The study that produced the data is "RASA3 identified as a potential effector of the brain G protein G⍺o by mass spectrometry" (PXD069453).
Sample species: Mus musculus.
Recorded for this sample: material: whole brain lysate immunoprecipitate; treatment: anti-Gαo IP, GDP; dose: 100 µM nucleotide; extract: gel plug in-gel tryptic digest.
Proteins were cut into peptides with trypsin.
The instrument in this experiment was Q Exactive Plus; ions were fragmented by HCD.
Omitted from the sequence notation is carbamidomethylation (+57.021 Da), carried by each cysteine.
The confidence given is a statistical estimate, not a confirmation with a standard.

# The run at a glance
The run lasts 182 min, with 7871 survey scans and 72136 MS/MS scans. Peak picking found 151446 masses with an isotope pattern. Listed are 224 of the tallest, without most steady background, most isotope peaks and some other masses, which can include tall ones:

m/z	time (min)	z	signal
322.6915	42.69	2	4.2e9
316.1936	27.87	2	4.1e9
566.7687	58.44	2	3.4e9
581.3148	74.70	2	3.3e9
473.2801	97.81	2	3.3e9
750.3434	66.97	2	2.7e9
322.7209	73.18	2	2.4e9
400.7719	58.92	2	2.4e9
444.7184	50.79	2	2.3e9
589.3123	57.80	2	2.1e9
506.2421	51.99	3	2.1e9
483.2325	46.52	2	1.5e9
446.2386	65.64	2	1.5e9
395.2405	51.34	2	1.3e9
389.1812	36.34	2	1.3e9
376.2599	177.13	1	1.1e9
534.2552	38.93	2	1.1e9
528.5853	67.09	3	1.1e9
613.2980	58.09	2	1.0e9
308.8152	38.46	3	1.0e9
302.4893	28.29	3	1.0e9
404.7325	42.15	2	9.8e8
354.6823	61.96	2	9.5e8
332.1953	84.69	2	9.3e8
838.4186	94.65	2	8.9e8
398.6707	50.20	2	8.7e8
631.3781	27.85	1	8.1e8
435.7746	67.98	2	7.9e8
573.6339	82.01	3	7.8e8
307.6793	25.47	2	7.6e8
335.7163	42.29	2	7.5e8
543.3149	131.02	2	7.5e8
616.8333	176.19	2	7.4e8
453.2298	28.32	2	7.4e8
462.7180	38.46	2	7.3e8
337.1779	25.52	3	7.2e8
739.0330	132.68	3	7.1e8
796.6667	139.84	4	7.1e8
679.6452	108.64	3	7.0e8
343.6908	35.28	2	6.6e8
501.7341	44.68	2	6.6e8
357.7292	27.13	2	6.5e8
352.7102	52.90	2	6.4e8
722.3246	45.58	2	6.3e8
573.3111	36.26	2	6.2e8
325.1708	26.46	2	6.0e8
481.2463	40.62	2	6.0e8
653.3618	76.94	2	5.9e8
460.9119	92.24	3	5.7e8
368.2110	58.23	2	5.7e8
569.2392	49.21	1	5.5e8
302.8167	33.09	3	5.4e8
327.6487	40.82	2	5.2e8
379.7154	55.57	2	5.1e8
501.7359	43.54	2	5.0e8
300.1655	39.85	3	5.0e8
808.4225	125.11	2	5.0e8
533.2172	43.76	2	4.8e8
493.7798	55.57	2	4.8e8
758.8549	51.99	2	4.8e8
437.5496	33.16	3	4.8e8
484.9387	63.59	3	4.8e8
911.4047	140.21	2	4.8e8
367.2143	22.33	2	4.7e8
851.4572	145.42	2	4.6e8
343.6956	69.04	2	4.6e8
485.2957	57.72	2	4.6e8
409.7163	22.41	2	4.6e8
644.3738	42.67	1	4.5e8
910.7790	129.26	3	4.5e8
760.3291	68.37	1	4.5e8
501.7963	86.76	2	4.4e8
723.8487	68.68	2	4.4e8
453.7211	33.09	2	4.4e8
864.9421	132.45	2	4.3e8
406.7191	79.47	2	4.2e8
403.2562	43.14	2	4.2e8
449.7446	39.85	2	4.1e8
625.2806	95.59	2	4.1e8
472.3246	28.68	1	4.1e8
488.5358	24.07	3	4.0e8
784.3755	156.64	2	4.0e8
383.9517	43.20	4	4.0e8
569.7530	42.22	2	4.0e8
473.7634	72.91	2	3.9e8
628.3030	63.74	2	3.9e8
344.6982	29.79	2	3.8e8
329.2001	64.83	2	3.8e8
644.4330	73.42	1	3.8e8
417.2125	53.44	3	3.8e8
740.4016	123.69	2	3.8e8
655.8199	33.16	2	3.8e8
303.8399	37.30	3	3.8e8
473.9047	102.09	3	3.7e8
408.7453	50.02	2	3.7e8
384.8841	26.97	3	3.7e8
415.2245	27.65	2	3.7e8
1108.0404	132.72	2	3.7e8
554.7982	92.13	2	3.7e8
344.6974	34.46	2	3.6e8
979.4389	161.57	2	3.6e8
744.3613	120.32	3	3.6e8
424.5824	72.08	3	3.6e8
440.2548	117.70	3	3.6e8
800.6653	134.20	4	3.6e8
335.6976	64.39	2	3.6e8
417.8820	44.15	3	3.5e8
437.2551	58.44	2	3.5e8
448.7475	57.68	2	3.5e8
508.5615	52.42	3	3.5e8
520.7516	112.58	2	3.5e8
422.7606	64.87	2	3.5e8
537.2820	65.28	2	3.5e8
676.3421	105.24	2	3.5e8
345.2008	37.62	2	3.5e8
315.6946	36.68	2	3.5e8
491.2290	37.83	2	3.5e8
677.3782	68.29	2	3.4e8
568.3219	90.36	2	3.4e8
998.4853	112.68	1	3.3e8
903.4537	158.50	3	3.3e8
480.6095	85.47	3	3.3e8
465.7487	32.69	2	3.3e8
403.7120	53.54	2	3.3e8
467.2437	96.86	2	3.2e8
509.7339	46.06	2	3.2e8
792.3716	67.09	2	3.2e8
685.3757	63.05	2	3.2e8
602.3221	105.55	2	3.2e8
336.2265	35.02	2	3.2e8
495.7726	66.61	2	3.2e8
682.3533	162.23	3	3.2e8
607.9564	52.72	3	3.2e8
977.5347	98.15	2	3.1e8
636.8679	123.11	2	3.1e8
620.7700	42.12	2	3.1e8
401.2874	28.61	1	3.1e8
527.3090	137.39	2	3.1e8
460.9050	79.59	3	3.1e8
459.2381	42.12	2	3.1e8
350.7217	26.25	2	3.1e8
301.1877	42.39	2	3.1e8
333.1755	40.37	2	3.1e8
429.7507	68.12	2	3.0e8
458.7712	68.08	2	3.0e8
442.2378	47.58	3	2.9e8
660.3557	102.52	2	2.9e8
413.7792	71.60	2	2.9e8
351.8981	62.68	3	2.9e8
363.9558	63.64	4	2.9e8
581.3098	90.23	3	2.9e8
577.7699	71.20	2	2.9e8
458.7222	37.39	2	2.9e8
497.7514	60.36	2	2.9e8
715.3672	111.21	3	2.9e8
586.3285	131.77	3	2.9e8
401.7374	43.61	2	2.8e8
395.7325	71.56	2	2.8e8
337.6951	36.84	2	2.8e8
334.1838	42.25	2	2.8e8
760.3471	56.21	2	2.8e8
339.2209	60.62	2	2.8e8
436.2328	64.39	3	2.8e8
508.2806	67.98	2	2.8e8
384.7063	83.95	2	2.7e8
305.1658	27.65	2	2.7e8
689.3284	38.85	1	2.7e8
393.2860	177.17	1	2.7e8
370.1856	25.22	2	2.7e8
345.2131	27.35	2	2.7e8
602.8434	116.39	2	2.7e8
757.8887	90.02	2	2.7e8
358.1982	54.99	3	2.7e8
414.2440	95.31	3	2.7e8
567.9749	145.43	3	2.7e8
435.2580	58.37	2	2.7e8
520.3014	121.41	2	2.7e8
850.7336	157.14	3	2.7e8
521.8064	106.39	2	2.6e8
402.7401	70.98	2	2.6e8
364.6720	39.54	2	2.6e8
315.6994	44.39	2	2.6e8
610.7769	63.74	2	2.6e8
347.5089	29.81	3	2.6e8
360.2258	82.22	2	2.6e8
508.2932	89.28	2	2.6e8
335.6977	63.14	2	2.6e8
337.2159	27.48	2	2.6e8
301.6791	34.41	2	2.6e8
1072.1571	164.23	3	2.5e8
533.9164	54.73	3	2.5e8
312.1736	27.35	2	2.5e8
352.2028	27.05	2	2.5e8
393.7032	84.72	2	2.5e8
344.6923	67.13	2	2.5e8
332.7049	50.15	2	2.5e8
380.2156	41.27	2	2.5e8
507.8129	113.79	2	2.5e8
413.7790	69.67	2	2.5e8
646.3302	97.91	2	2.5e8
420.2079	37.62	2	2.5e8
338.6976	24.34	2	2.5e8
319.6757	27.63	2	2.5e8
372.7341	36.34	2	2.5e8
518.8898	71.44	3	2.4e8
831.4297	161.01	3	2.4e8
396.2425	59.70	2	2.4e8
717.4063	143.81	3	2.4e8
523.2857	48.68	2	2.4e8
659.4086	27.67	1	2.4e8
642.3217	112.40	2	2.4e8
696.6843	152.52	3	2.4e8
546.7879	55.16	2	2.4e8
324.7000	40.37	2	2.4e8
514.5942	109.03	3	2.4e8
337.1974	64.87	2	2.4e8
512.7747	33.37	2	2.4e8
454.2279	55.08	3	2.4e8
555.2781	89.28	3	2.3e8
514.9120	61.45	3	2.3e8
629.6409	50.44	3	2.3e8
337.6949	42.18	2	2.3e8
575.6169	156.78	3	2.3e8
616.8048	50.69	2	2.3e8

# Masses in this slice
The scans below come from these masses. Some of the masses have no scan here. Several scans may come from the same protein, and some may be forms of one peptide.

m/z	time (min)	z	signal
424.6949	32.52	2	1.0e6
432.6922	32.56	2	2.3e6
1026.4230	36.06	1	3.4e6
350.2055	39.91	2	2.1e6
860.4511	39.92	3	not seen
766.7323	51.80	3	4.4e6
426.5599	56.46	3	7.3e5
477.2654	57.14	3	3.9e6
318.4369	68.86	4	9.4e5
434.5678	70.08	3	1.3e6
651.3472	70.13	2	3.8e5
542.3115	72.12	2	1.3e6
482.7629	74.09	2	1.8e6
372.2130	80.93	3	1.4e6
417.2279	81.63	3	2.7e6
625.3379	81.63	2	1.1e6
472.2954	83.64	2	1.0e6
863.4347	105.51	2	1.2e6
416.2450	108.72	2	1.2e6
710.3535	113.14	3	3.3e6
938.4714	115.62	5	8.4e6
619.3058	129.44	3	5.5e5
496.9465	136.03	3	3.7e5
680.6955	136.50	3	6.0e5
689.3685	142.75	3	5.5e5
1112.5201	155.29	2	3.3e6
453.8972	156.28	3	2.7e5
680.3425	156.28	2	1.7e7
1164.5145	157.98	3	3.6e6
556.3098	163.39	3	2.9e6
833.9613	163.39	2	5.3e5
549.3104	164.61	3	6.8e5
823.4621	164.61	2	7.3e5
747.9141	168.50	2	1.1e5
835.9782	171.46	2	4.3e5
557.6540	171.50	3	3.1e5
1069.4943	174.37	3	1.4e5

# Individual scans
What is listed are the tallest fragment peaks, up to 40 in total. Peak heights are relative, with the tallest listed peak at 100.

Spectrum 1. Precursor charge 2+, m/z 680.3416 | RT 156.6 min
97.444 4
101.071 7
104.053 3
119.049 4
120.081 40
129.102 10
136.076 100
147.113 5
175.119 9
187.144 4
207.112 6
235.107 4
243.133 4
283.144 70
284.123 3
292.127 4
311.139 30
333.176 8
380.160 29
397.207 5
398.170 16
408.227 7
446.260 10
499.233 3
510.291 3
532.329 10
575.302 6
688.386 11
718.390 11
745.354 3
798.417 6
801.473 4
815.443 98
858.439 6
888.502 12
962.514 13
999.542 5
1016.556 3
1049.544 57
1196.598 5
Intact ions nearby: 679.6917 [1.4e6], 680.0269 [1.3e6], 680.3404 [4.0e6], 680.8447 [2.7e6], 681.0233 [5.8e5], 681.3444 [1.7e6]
Peak annotations: {"y1 +R": 175.119, "y4 +LLM": 532.329, "y6 +GE": 718.390, "y7 +P": 815.443, "y7²⁺": 408.227, "y8 +F": 962.514, "y9 +S": 1049.544, "b2 +YF": 311.139, "b3 +S": 398.170, "y7-NH3": 798.417, "b3-H2O": 380.160, "a2": 283.144, "internal FS-CO": 207.112, "internal FS": 235.107, "internal EL": 243.133, "internal PGE": 284.123, "internal PGEL": 397.207, "internal PGELL": 510.291, "immonium M": 104.053, "immonium F": 120.081, "immonium Y": 136.076}
Possible peptides:
1. YFSFPGELLMR - near certain, 99%
Source protein: Excitatory amino acid transporter 1 (Slc1a3, P56564) (or a close relative)
Apparently also in the isolation window: MKQVEELYQSLLELGEK (3+, m/z 679.69): y1 147.113, y3 333.176, y4 446.260, y5 575.302, y6 688.386, b6 745.354, y7 801.473, b7 858.439, y8 888.502, y9 1016.556

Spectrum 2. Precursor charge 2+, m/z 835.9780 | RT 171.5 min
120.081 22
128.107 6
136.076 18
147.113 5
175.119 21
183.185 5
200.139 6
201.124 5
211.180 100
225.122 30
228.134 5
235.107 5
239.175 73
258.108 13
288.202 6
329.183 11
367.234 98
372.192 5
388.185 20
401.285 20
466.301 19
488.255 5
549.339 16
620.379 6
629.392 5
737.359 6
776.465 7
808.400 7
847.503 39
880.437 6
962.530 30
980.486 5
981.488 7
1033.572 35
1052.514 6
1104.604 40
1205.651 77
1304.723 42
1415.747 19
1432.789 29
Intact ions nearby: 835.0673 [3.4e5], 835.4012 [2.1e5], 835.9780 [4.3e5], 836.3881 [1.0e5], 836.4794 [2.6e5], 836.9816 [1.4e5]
Peak annotations: {"y1 +R": 175.119, "y2 +I": 288.202, "y3 +L": 401.285, "y5 +LD": 629.392, "y6 +F": 776.465, "y7 +A": 847.503, "y8 +D": 962.530, "y9 +A": 1033.572, "y10 +A": 1104.604, "y11 +T": 1205.651, "y12 +V": 1304.723, "y13 +Q": 1432.789, "b2 +(+26.02)-IV": 239.175, "b3 +Q": 367.234, "b4 +V": 466.301, "y13-NH3": 1415.747, "b5-H2O": 549.339, "b6-H2O": 620.379, "a2": 211.180, "internal VQ-CO": 200.139, "internal VT": 201.124, "internal VQ": 228.134, "internal AAD": 258.108, "internal QVT": 329.183, "immonium F": 120.081}
Possible peptides:
1. (+26.02)-IVQVTAADAFLDLIR - very likely, 85%
Source protein: Excitatory amino acid transporter 1 (Slc1a3, P56564)

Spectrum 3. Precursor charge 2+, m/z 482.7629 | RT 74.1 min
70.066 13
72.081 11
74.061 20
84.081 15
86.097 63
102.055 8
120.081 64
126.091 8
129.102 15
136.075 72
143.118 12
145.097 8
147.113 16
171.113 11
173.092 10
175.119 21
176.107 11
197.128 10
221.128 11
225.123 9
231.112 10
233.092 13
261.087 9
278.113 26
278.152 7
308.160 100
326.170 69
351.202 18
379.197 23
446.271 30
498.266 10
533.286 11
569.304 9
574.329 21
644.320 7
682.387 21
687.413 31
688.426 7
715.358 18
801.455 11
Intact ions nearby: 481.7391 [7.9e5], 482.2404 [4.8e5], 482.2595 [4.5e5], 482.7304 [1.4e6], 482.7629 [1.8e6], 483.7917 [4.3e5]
Peak annotations: {"y1 +R": 175.119, "y4 +SAL": 446.271, "y5 +Q": 574.329, "y6 +L": 687.413, "y7 +N": 801.455, "b2 +YN": 278.113, "b2-NH3": 261.087, "immonium L/I": 86.097, "immonium Y": 136.075}
Possible peptides:
1. YNLQSALR - near certain, 99%
Source protein: Contactin-associated protein 1 (Cntnap1, O54991)

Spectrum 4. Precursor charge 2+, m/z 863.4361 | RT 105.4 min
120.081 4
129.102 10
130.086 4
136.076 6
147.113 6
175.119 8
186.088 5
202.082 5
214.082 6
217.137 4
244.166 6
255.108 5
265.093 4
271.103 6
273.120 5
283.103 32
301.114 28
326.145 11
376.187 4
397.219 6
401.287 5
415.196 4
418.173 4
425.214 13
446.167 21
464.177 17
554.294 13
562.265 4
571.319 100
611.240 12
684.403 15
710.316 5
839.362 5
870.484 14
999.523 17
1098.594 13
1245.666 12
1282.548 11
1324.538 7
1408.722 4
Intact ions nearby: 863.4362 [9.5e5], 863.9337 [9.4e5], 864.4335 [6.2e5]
Peak annotations: none made
Possible peptides: no confident match

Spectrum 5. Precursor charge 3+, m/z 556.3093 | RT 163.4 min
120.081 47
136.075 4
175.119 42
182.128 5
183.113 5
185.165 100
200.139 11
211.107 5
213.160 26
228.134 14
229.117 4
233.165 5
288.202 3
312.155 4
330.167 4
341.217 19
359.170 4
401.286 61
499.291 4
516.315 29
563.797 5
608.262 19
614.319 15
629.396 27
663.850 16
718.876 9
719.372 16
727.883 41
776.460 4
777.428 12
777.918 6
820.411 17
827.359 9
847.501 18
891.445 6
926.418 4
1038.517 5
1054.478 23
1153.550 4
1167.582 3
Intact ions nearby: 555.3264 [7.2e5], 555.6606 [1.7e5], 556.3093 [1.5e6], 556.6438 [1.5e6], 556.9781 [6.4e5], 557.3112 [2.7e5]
Compared with scan 2, the neutral mass is about 4.04 Da lighter. The peaks in common include that scan's y1, y2, y3, y5, y6 and y7.
Peak annotations: {"y1 +R": 175.119, "y2 +I": 288.202, "y3 +L": 401.286, "y4 +D": 516.315, "y5 +L": 629.396, "y6 +F": 776.460, "y7 +A": 847.501, "y10²⁺ +AAD(+21.98)": 563.797, "y11²⁺ +T": 614.319, "y12²⁺ +V": 663.850, "y13²⁺ +Q": 727.883, "y14²⁺ +V": 777.428, "b2 +IV": 213.160, "b3 +Q": 341.217, "b8": 820.411, "b9 +A": 891.445, "b10 +F": 1038.517, "y4-NH3": 499.291, "y13-H2O²⁺": 718.876, "y13-NH3²⁺": 719.372, "a2": 185.165, "internal VQ-CO": 200.139, "internal VQ": 228.134, "internal LD": 229.117, "immonium F": 120.081}
Possible peptides:
1. IVQVTAADAFLDLIR, carrying a sodium ion in place of a proton (+21.982 Da) at an undetermined site - very likely, 90%
Source protein: Excitatory amino acid transporter 1 (Slc1a3, P56564)

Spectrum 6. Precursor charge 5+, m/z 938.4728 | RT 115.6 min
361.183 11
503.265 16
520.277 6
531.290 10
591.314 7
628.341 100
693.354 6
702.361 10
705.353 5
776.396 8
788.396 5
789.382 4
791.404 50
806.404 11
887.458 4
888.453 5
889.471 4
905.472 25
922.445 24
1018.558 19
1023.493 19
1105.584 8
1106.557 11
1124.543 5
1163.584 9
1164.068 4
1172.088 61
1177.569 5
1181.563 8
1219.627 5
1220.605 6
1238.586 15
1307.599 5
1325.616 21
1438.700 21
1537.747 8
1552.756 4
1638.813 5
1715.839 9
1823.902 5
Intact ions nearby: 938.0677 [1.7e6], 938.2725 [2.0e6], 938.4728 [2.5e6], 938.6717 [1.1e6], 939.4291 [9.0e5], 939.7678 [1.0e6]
Peak annotations: none made
Possible peptides: unassigned

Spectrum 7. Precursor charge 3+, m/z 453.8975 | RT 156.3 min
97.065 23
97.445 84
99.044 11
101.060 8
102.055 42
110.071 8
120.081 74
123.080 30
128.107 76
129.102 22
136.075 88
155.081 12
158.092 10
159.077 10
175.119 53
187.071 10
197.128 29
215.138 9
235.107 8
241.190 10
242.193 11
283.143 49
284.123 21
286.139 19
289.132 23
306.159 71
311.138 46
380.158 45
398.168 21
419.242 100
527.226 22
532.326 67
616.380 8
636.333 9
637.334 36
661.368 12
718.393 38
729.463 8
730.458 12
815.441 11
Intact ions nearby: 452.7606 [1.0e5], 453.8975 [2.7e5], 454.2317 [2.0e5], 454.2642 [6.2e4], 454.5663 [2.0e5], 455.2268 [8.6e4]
Same neutral mass as scan 1, at another charge and at about the same time. Shared peaks include scan 1's b2, b3, y1, y4, y6 and y7.
Peak annotations: {"y1 +R": 175.119, "y2 +M": 306.159, "y3 +L": 419.242, "y4 +L": 532.326, "y5 +E": 661.368, "y6 +G": 718.393, "y7 +P": 815.441, "b2 +YF": 311.138, "b3 +S": 398.168, "y1-NH3": 158.092, "y2-NH3": 289.132, "b3-H2O": 380.158, "b4-H2O": 527.226, "a2": 283.143, "internal PG": 155.081, "internal GE-CO": 159.077, "internal GE": 187.071, "internal FS": 235.107, "internal PGE": 284.123, "immonium E": 102.055, "immonium F": 120.081, "immonium Y": 136.075}
Possible peptides:
1. YFSFPGELLMR - near certain, 99%
Source protein: Excitatory amino acid transporter 1 (Slc1a3, P56564) (or a close relative)

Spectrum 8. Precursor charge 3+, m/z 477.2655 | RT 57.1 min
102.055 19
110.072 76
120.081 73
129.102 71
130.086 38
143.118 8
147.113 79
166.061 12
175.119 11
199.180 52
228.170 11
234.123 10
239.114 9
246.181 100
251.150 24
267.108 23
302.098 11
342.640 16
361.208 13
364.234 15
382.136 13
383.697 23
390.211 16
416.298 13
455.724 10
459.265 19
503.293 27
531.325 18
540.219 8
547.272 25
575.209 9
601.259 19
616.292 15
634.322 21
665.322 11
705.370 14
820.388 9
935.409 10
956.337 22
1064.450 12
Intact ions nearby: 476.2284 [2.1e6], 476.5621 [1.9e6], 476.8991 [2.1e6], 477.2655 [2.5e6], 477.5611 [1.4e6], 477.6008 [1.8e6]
Peak annotations: {"y1 +R": 175.119, "y3 +QS": 390.211, "y4 +L": 503.293, "y6 +AM": 705.370, "b2²⁺ +KK": 129.102, "immonium E": 102.055}
Possible peptides:
1. KKIEPEAMLQSR - near certain, 99%
Source protein: Band 4.1-like protein 1 (Epb41l1, Q9Z2H5)

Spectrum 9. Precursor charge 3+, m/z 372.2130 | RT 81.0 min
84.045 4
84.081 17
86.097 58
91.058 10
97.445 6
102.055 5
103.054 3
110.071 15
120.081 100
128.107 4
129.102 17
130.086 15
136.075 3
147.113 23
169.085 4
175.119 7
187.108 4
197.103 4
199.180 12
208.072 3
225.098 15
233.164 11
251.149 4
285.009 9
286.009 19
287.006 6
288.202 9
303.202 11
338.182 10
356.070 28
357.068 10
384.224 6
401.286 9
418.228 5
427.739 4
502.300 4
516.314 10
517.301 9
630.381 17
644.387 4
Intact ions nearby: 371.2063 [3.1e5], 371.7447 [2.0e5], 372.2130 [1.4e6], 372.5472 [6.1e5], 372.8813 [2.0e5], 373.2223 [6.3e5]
Peak annotations: {"y1 +K": 147.113, "y3 +GV": 303.202, "y4 +D": 418.228, "y5 +V": 517.301, "y6 +L": 630.381, "y7²⁺ +H": 384.224, "y8²⁺ +S": 427.739, "y1-H2O": 129.102, "y1-NH3": 130.086, "a2": 233.164, "internal SH-CO": 197.103, "internal SH": 225.098, "internal HL": 251.149, "internal LSH": 338.182, "immonium K-NH3": 84.081, "immonium L/I": 86.097, "immonium H": 110.071, "immonium F": 120.081}
Possible peptides:
1. FLSHLVDGVK - near certain, 99%
Source protein: Exportin-7 (Xpo7, Q9EPK7)

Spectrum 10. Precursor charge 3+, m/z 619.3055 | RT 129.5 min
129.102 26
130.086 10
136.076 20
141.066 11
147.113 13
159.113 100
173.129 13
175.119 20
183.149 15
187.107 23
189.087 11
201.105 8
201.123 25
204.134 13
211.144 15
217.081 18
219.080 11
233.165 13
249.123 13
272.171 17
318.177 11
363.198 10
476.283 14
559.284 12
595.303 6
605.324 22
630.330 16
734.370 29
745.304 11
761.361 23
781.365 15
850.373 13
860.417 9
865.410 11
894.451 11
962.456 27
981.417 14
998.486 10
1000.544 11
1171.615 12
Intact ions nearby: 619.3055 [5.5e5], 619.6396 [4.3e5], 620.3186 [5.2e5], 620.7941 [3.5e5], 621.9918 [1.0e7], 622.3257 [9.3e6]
Peak annotations: {"y1 +R": 175.119, "y3 +TS": 363.198, "y4 +L": 476.283, "y5 +E": 605.324, "y6 +E": 734.370, "y7 +M": 865.410, "y8 +P": 962.456, "b7": 781.365, "b8 +L": 894.451}
Possible peptides:
1. ADMNVHLLPMEELTSR - near certain, 99%
Source protein: Protein phosphatase Slingshot homolog 2 (Ssh2, Q5SW75)

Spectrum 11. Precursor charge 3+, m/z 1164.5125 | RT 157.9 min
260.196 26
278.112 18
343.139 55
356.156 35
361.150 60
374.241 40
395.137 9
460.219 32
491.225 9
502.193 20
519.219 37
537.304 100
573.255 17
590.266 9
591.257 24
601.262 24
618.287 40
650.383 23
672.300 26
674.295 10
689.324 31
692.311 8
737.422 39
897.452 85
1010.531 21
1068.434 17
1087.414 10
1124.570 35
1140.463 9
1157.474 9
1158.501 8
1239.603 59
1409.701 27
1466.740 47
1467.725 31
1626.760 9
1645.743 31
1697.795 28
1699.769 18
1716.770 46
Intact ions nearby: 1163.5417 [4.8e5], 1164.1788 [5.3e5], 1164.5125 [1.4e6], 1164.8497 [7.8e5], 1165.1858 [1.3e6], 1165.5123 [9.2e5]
Peak annotations: {"y2 +LK": 260.196, "y3 +N": 374.241, "y4 +Y": 537.304, "y5 +I": 650.383, "y6 +S": 737.422, "y7 +C": 897.452, "b3 +SSW": 361.150, "b4 +V": 460.219, "b5 +M": 591.257, "b6 +T": 692.311, "b10": 1157.474, "y21-NH3²⁺": 1158.501, "b3-H2O": 343.139, "b5-H2O": 573.255, "b6-H2O": 674.295, "b9-H2O": 1068.434, "internal YN": 278.112, "internal PSGN": 356.156, "internal CAY": 395.137}
Possible peptides:
1. SSWVMTCAYAPSGNFVACGGLDNM(+15.99)CSIYNLK at M+2 - likely, 80%
2. SSWVMTCAYAP(+15.99)SGNFVACGGLDNMCSIYNLK at M+2 - long shot, 5%
Source protein: Guanine nucleotide-binding protein G(I)/G(S)/G(T) subunit beta-3 (Gnb3, Q61011)

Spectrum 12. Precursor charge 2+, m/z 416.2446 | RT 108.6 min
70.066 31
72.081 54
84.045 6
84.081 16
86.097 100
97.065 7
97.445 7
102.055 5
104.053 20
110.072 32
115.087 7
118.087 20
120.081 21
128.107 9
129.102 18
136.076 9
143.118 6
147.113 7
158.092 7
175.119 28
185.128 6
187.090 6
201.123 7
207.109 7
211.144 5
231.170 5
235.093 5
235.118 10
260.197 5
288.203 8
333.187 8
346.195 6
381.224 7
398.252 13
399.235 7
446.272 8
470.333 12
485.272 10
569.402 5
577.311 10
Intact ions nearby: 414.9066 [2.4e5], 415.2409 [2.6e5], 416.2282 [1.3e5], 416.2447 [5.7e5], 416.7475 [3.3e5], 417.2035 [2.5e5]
Peak annotations: {"y1 +K": 147.113, "y2 +L": 260.197, "y4 +PL": 470.333, "y5 +V": 569.402, "y1-H2O": 129.102, "a2": 235.093, "internal PL": 211.144, "immonium P": 70.066, "immonium V": 72.081, "immonium K-NH3": 84.081, "immonium L/I": 86.097, "immonium M": 104.053}
Possible peptides:
1. MMVPLLK - likely, 70%
Source protein: Ran-binding protein 6 (Ranbp6, Q8BIV3), if the peptide is right

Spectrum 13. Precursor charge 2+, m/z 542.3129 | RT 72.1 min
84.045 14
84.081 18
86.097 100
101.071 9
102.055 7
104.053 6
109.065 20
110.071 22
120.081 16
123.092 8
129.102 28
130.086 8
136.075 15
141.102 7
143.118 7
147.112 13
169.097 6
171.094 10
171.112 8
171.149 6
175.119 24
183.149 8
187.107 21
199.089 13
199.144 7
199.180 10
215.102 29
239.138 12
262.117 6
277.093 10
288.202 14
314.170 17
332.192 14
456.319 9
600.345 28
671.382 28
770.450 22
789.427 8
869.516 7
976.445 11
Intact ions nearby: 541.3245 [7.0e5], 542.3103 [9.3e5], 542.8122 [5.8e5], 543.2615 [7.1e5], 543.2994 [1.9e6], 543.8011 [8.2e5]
Peak annotations: {"y1 +R": 175.119, "y2 +L": 288.202, "y5 +PSQ": 600.345, "y6 +A": 671.382, "y7 +V": 770.450, "y8 +V": 869.516, "b2 +DV": 215.102, "b3 +V": 314.170, "a2": 187.107, "internal AP-CO": 141.102, "internal VA-CO": 143.118, "internal AP": 169.097, "internal VA": 171.112, "internal VV-CO": 171.149, "internal VV": 199.144, "immonium Q-NH3": 84.045, "immonium L/I": 86.097, "immonium Q": 101.071}
Possible peptides:
1. DVVVAPSQLR - near certain, 99%
Source protein: RIMS-binding protein 2 (Rimbp2, Q80U40)

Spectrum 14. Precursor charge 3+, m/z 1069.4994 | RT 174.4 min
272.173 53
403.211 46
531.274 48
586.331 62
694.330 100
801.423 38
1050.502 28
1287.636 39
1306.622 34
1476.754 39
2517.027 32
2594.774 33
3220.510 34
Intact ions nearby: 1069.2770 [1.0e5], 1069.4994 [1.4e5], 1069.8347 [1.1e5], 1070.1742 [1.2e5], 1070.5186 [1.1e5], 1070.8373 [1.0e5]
Peak annotations: {"y2 +PR": 272.173, "y3 +M": 403.211, "y5 +GA": 531.274, "y6 +Y": 694.330, "y9 +QEV": 1050.502, "y11 +QQ": 1306.622, "y13 +AV": 1476.754}
Possible peptides:
1. VAEDLESEGLMAEEVQAVQQQEVYGAMPR - very likely, 90%
Source protein: Spectrin alpha chain, non-erythrocytic 1 (Sptan1, P16546)

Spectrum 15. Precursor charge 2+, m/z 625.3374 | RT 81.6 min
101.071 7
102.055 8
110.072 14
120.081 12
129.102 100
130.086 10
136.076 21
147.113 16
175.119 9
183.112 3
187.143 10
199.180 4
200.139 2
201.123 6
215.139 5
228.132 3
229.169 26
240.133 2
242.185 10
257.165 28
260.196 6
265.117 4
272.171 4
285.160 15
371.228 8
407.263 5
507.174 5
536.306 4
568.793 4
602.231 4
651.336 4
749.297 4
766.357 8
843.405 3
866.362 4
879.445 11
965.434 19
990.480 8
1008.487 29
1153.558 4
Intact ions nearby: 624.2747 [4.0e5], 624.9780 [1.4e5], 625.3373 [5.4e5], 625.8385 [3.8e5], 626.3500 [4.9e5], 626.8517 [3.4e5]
Peak annotations: {"y1 +K": 147.113, "y2 +I": 260.196, "y3 +F": 407.263, "y4 +E": 536.306, "y5 +D": 651.336, "y6 +D": 766.357, "y7 +I": 879.445, "y8 +E": 1008.487, "y9²⁺ +K": 568.793, "b2 +LK": 242.185, "b3 +E": 371.228, "b7": 843.405, "b8 +F": 990.480, "y1-H2O": 129.102, "y1-NH3": 130.086, "internal DDEF": 507.174, "immonium E": 102.055, "immonium F": 120.081}
Possible peptides:
1. LKEIDDEFIK - near certain, 99%
Source protein: Atlastin-1 (Atl1, Q8BH66)

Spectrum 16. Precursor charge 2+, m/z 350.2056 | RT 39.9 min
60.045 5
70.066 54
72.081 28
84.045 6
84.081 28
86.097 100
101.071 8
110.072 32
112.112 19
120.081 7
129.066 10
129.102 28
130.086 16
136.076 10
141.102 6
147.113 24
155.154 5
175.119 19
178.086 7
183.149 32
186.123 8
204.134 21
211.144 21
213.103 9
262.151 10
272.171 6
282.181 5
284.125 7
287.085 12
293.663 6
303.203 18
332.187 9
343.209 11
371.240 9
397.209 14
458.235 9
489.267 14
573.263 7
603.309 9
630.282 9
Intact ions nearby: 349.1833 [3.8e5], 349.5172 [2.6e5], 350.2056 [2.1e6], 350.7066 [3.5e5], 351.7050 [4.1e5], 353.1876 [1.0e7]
Peak annotations: {"y1 +K": 147.113, "y2 +G": 204.134, "y3 +V": 303.203, "y5 +AD": 489.267, "b2 +(+26.02)-LA": 211.144, "b3 +A": 282.181, "b4 +D": 397.209, "y1-H2O": 129.102, "y1-NH3": 130.086, "y2-H2O": 186.123, "a1": 112.112, "a2": 183.149, "immonium V": 72.081, "immonium K-NH3": 84.081, "immonium L/I": 86.097}
Possible peptides:
1. (+26.02)-LAADVGK - very likely, 85%
Source protein: ADP/ATP translocase 1 (Slc25a4, P48962) (or a close relative)

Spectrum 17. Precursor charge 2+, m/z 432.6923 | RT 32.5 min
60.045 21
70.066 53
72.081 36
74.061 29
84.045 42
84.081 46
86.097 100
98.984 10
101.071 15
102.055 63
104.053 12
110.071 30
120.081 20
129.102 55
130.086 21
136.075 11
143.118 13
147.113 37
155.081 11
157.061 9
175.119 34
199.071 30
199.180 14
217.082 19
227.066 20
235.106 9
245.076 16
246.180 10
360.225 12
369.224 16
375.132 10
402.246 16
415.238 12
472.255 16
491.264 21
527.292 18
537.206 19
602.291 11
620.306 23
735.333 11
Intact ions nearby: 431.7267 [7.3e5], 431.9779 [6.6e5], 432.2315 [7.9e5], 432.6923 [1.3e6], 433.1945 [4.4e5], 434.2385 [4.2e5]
Peak annotations: {"y1 +K": 147.113, "y2 +V": 246.180, "y3 +N": 360.225, "y4 +M": 491.264, "y5 +E": 620.306, "y6 +D": 735.333, "b2 +(+42.01)-SD": 245.076, "y1-H2O": 129.102, "y1-NH3": 130.086, "y5-H2O": 602.291, "b2-H2O": 227.066, "a1": 102.055, "a2": 217.082, "internal EMN": 375.132, "immonium S": 60.045, "immonium V": 72.081, "immonium E-H2O": 84.045, "immonium K-NH3": 84.081, "immonium M": 104.053}
Possible peptides:
1. (+42.01)-SDEMNVK - very likely, 85%
Source protein: Myosin light polypeptide 6 (Myl6, Q60605)

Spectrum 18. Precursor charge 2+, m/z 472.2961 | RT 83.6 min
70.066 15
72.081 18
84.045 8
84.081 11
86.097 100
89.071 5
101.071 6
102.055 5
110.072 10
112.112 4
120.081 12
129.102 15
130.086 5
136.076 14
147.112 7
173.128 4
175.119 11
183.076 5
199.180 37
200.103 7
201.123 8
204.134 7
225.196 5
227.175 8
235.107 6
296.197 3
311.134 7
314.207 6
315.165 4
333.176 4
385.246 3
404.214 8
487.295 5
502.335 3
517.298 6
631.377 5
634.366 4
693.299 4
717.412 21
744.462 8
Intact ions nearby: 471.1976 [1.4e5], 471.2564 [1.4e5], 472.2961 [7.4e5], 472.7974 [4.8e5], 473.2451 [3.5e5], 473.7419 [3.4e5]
Peak annotations: {"y1 +K": 147.112, "y2 +G": 204.134, "y3 +E": 333.176, "y4 +A": 404.214, "y5 +I": 517.298, "y7 +SI": 717.412, "b2 +II": 227.175, "b3 +S": 314.207, "y1-H2O": 129.102, "y1-NH3": 130.086, "y3-H2O": 315.165, "b3-H2O": 296.197, "a2": 199.180, "internal IS-CO": 173.128, "internal IS": 201.123, "internal SIIA": 385.246, "immonium E-H2O": 84.045, "immonium K-NH3": 84.081, "immonium L/I": 86.097, "immonium E": 102.055}
Possible peptides:
1. IISIIAEGK - near certain, 99%
Source protein: Ran-binding protein 6 (Ranbp6, Q8BIV3)

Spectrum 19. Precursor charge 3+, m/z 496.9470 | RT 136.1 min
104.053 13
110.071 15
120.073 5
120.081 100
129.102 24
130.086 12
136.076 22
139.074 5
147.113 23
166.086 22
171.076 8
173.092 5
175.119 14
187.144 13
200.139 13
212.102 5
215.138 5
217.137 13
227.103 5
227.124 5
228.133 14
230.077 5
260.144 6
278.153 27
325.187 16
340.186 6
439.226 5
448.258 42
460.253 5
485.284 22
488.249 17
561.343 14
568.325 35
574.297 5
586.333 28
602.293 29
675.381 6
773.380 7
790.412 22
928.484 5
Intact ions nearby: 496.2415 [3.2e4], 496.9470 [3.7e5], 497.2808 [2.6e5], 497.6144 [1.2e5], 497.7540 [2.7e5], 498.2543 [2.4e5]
Peak annotations: none made
Possible peptides: no peptide assigned

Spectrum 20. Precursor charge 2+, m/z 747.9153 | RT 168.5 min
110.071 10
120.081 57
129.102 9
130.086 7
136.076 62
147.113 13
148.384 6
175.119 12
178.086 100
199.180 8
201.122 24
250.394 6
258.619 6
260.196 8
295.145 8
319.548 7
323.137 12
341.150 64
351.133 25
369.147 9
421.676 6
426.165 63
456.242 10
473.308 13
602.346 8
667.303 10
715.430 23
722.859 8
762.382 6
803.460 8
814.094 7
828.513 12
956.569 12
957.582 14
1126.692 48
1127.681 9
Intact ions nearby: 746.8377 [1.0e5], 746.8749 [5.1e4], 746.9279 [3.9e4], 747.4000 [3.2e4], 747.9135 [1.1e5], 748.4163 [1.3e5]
Peak annotations: {"y1 +K": 147.113, "y2 +I": 260.196, "y4 +NV": 473.308, "y5 +E": 602.346, "y6 +L": 715.430, "y7 +I": 828.513, "y8 +Q": 956.569, "y10 +GL": 1126.692, "b2 +(+42.01)-YY": 369.147, "b3 +G": 426.165, "b5 +LQ": 667.303, "y1-H2O": 129.102, "y1-NH3": 130.086, "b2-H2O": 351.133, "b6-H2O": 762.382, "a1": 178.086, "a2": 341.150, "internal LENV": 456.242, "immonium Y": 136.076}
Possible peptides:
1. (+42.01)-YYGLQILENVIK - likely, 80%
Source protein: Exportin-1 (Xpo1, Q6P5F9), if the peptide is right

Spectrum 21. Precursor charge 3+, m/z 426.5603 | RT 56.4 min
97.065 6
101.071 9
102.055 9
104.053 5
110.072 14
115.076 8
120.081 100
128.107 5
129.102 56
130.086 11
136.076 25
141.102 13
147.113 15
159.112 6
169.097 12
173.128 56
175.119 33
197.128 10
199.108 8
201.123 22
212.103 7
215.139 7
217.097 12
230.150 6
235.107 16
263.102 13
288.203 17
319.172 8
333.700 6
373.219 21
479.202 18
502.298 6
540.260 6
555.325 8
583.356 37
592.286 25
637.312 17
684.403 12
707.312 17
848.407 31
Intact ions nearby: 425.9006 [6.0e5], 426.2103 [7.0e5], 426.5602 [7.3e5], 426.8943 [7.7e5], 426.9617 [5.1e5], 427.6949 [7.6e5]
Peak annotations: {"y1 +R": 175.119, "y4 +SFM": 540.260, "y5 +P": 637.312, "y7 +PN": 848.407, "b2 +TV": 201.123, "a2": 173.128, "immonium M": 104.053, "immonium F": 120.081}
Possible peptides:
1. TVTKPNPSFMR - near certain, 99%
Source protein: Protein phosphatase Slingshot homolog 2 (Ssh2, Q5SW75)

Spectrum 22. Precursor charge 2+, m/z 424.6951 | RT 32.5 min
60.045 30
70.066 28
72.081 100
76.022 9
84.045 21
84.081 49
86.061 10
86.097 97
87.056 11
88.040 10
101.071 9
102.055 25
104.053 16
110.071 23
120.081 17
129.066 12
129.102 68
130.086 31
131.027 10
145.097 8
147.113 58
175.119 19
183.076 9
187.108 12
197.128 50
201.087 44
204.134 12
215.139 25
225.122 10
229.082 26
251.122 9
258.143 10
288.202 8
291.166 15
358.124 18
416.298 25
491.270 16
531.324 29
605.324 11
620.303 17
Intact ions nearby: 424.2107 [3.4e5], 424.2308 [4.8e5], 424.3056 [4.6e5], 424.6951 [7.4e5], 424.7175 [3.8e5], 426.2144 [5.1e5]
Compared with scan 17, this peptide measures about 15.99 Da lighter. Recurring here: scan 17's y1 and y5. Shifted by that mass: that scan's b2 to 229.082.
Peak annotations: {"y1 +K": 147.113, "y5": 620.303, "b2 +(+26.02)-SD": 229.082, "b3 +E": 358.124, "y1-H2O": 129.102, "y1-NH3": 130.086, "a1": 86.061, "a2": 201.087, "immonium S": 60.045, "immonium V": 72.081, "immonium E-H2O": 84.045, "immonium K-NH3": 84.081, "immonium N": 87.056, "immonium D": 88.040, "immonium E": 102.055, "immonium M": 104.053}
Possible peptides:
1. (+26.02)-SDEMNVK - very likely, 85%
Source protein: Myosin light polypeptide 6 (Myl6, Q60605)

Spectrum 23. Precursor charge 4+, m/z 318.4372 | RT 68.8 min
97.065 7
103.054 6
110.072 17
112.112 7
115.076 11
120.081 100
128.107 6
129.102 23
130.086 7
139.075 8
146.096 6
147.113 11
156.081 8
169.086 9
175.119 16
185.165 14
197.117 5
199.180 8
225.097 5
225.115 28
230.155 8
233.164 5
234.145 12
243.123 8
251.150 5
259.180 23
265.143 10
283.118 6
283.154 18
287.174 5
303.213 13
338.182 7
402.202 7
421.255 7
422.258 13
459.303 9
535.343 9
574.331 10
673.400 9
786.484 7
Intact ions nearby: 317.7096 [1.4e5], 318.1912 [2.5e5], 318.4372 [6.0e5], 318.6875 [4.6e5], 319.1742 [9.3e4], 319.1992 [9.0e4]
Against scan 9, the neutral mass is about 156.10 Da heavier. Shifted by that mass: scan 9's y1 to 303.213 (y2 here), y3 to 459.303 (y4 here), y4 to 574.331 (y5 here), y5 to 673.400 (y6 here), y6 to 786.484 (y7 here).
Peak annotations: {"y1 +R": 175.119, "y2 +K": 303.213, "y4 +GV": 459.303, "y4²⁺": 230.155, "y5 +D": 574.331, "y6 +V": 673.400, "y7 +L": 786.484, "a2": 233.164, "internal LSH": 338.182, "immonium H": 110.072, "immonium F": 120.081}
Possible peptides:
1. FLSHLVDGVKR - near certain, 99%
Source protein: Exportin-7 (Xpo7, Q9EPK7)

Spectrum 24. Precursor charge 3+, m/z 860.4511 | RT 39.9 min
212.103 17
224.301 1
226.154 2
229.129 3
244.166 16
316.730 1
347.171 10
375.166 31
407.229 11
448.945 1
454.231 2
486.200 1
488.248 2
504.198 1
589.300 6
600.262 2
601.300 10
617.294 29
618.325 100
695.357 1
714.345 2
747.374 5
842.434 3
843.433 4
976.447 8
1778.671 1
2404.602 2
Peak annotations: none made
Possible peptides: no peptide assigned

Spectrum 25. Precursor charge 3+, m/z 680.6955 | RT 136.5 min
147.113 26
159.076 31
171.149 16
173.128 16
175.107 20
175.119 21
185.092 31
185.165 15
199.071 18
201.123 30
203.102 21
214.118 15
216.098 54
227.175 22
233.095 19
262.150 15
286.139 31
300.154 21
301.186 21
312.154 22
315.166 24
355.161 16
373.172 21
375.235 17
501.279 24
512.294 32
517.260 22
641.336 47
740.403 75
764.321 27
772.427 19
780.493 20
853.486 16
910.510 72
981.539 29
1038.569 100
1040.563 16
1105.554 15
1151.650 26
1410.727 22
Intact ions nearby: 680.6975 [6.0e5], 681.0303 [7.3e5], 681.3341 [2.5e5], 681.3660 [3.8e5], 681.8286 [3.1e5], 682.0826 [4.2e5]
Peak annotations: {"y1 +R": 175.119, "y2 +S": 262.150, "y3 +L": 375.235, "y4 +H": 512.294, "y5 +E": 641.336, "y6 +V": 740.403, "y7 +I": 853.486, "y8 +G": 910.510, "y9 +A": 981.539, "y10 +G": 1038.569, "y11 +L": 1151.650, "y14 +GDS": 1410.727, "b2 +TT": 203.102, "b5 +TNV": 517.260, "b2-H2O": 185.092, "b3-H2O": 286.139, "a2": 175.107, "internal SL-CO": 173.128, "internal SL": 201.123, "internal NV": 214.118, "internal TN": 216.098, "internal TNV": 315.166, "internal LGDS": 373.172}
Possible peptides:
1. TTTNVLGDSLGAGIVEHLSR - near certain, 99%
Source protein: Excitatory amino acid transporter 1 (Slc1a3, P56564)

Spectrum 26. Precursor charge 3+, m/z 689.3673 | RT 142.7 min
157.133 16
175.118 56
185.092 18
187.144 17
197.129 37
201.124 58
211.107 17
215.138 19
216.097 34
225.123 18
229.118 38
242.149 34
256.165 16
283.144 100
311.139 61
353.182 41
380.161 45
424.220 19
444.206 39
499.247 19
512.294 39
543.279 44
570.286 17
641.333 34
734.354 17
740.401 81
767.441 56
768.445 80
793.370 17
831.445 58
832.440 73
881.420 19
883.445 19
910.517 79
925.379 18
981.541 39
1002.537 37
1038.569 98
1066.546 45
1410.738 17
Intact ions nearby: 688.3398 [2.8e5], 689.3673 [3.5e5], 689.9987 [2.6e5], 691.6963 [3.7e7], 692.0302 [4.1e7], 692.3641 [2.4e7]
Relative to scan 25, the neutral mass is about 26.02 Da heavier. The peaks in common include scan 25's y1, y4, y5, y6, y8, y9, y10 and y14. Moved by the same mass: that scan's b2 to 229.118, b5 to 543.279.
Peak annotations: {"y1 +R": 175.118, "y4 +HLS": 512.294, "y5 +E": 641.333, "y6 +V": 740.401, "y8 +GI": 910.517, "y9 +A": 981.541, "y10 +G": 1038.569, "y14": 1410.738, "b2 +(+26.02)-TT": 229.118, "b4 +TN": 444.206, "b5 +V": 543.279, "b2-H2O": 211.107, "a2": 201.124, "internal TN": 216.097, "internal LGA": 242.149}
Possible peptides:
1. (+26.02)-TTTNVLGDSLGAGIVEHLSR - very likely, 90%
Source protein: Excitatory amino acid transporter 1 (Slc1a3, P56564)

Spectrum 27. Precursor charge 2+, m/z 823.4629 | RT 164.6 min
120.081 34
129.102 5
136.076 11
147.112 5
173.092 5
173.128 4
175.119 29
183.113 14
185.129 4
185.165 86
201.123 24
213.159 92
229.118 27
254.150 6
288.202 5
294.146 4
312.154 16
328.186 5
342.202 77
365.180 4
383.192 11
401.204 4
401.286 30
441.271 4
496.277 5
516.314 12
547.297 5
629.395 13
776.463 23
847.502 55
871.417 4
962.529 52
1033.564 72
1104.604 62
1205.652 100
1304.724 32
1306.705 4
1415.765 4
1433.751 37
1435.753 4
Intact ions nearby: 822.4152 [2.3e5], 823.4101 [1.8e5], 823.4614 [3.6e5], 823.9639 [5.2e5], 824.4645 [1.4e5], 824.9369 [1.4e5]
Compared with scan 5, the neutral mass is about 20.99 Da lighter. The peaks in common include scan 5's b2, y1, y2, y3, y4, y5, y6 and y7.
Peak annotations: {"y1 +R": 175.119, "y2 +I": 288.202, "y3 +L": 401.286, "y4 +D": 516.314, "y5 +L": 629.395, "y6 +F": 776.463, "y7 +A": 847.502, "y8 +D": 962.529, "y9 +A": 1033.564, "y10 +A": 1104.604, "y11 +T": 1205.652, "y12 +V": 1304.724, "y13 +Q(+0.98)": 1433.751, "b2 +IV": 213.159, "b3 +Q(+0.98)": 342.202, "b4 +V": 441.271, "a2": 185.165, "internal TA": 173.092, "internal VT-CO": 173.128, "internal VT-H2O": 183.113, "internal VT": 201.123, "internal VQ(+0.98)": 229.118, "internal VQ(+0.98)V": 328.186, "internal Q(+0.98)VTA": 401.204, "immonium F": 120.081}
Possible peptides:
1. IVQ(+0.98)VTAADAFLDLIR - near certain, 99%
Source protein: Excitatory amino acid transporter 1 (Slc1a3, P56564)

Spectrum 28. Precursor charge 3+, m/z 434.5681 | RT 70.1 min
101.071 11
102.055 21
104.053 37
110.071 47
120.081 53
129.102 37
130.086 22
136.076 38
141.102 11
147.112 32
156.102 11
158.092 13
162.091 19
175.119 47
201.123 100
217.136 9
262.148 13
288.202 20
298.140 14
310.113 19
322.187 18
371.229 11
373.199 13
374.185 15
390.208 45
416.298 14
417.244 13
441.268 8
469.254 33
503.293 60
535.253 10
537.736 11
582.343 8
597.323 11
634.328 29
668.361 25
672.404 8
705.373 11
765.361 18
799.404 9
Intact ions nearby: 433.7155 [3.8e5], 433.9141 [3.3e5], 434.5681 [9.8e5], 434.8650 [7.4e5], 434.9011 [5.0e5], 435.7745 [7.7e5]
Relative to scan 8, this peptide measures about 128.09 Da lighter. The peaks in common include scan 8's y1, y3, y4 and y6.
Peak annotations: {"y1 +R": 175.119, "y2 +S": 262.148, "y3 +Q": 390.208, "y4 +L": 503.293, "y5 +M": 634.328, "y6 +A": 705.373, "b3 +KIE": 371.229, "b5 +PE": 597.323, "b6 +A": 668.361, "b7 +M": 799.404, "y1-NH3": 158.092, "internal PEA": 298.140, "immonium Q": 101.071, "immonium E": 102.055, "immonium M": 104.053}
Possible peptides:
1. KIEPEAMLQSR - near certain, 99%
Source protein: Band 4.1-like protein 1 (Epb41l1, Q9Z2H5)

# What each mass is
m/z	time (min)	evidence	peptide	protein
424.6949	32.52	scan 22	(+26.02)-SDEMNVK	Myl6
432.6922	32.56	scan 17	(+42.01)-SDEMNVK	Myl6
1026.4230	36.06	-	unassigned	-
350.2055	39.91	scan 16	(+26.02)-LAADVGK	Slc25a4 (or a close relative)
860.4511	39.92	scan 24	unassigned	-
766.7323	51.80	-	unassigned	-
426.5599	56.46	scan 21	TVTKPNPSFMR	Ssh2
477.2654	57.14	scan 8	KKIEPEAMLQSR	Epb41l1
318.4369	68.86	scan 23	FLSHLVDGVKR	Xpo7
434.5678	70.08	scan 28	KIEPEAMLQSR	Epb41l1
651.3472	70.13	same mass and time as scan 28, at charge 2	KIEPEAMLQSR	Epb41l1
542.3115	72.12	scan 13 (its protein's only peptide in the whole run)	DVVVAPSQLR	Rimbp2 (rests on one peptide)
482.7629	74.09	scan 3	YNLQSALR	Cntnap1
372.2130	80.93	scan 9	FLSHLVDGVK	Xpo7
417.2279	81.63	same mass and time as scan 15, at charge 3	LKEIDDEFIK	Atl1
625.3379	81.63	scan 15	LKEIDDEFIK	Atl1
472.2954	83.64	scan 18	IISIIAEGK	Ranbp6
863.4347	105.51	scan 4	unassigned	-
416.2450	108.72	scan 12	MMVPLLK (uncertain)	Ranbp6, if the peptide is right
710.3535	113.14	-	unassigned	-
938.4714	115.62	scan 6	unassigned	-
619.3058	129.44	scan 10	ADMNVHLLPMEELTSR	Ssh2
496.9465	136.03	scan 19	unassigned	-
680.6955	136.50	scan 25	TTTNVLGDSLGAGIVEHLSR	Slc1a3
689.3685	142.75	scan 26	(+26.02)-TTTNVLGDSLGAGIVEHLSR	Slc1a3
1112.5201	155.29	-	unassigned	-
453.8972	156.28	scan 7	YFSFPGELLMR	Slc1a3 (or a close relative)
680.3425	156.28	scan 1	YFSFPGELLMR	Slc1a3 (or a close relative)
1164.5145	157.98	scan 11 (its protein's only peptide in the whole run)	SSWVMTCAYAPSGNFVACGGLDNM(+15.99)CSIYNLK at M+2 (site uncertain)	Gnb3 (rests on one peptide)
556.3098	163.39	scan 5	IVQVTAADAFLDLIR plus a sodium ion in place of a proton (+21.982 Da), site not determined	Slc1a3
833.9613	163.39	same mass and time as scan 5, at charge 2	IVQVTAADAFLDLIR with a sodium ion in place of a proton (+21.982 Da); the site is not settled	Slc1a3
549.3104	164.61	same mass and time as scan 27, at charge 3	IVQ(+0.98)VTAADAFLDLIR	Slc1a3
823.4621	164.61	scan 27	IVQ(+0.98)VTAADAFLDLIR	Slc1a3
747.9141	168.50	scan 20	(+42.01)-YYGLQILENVIK (uncertain)	Xpo1, if the peptide is right
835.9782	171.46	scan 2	(+26.02)-IVQVTAADAFLDLIR	Slc1a3
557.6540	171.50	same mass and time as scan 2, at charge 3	(+26.02)-IVQVTAADAFLDLIR	Slc1a3
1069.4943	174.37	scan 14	VAEDLESEGLMAEEVQAVQQQEVYGAMPR	Sptan1

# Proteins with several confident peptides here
- Scans 1, 2, 5, 7, 25, 26 and 27: 3 peptides of Excitatory amino acid transporter 1 (Slc1a3, P56564). These scans cover residues 80-90, 161-175 and 480-499 of its 543 residues. 1 of the peptides could also come from a close relative.
- Scans 8 and 28: 2 peptides of Band 4.1-like protein 1 (Epb41l1, Q9Z2H5). These scans cover residues 708-719 of its 879 residues.
- Scans 9 and 23: 2 peptides of Exportin-7 (Xpo7, Q9EPK7). These scans cover residues 303-313 of its 1087 residues.
- Scans 10 and 21: 2 peptides of Protein phosphatase Slingshot homolog 2 (Ssh2, Q5SW75). These scans cover residues 427-437 and 604-619 of its 1423 residues.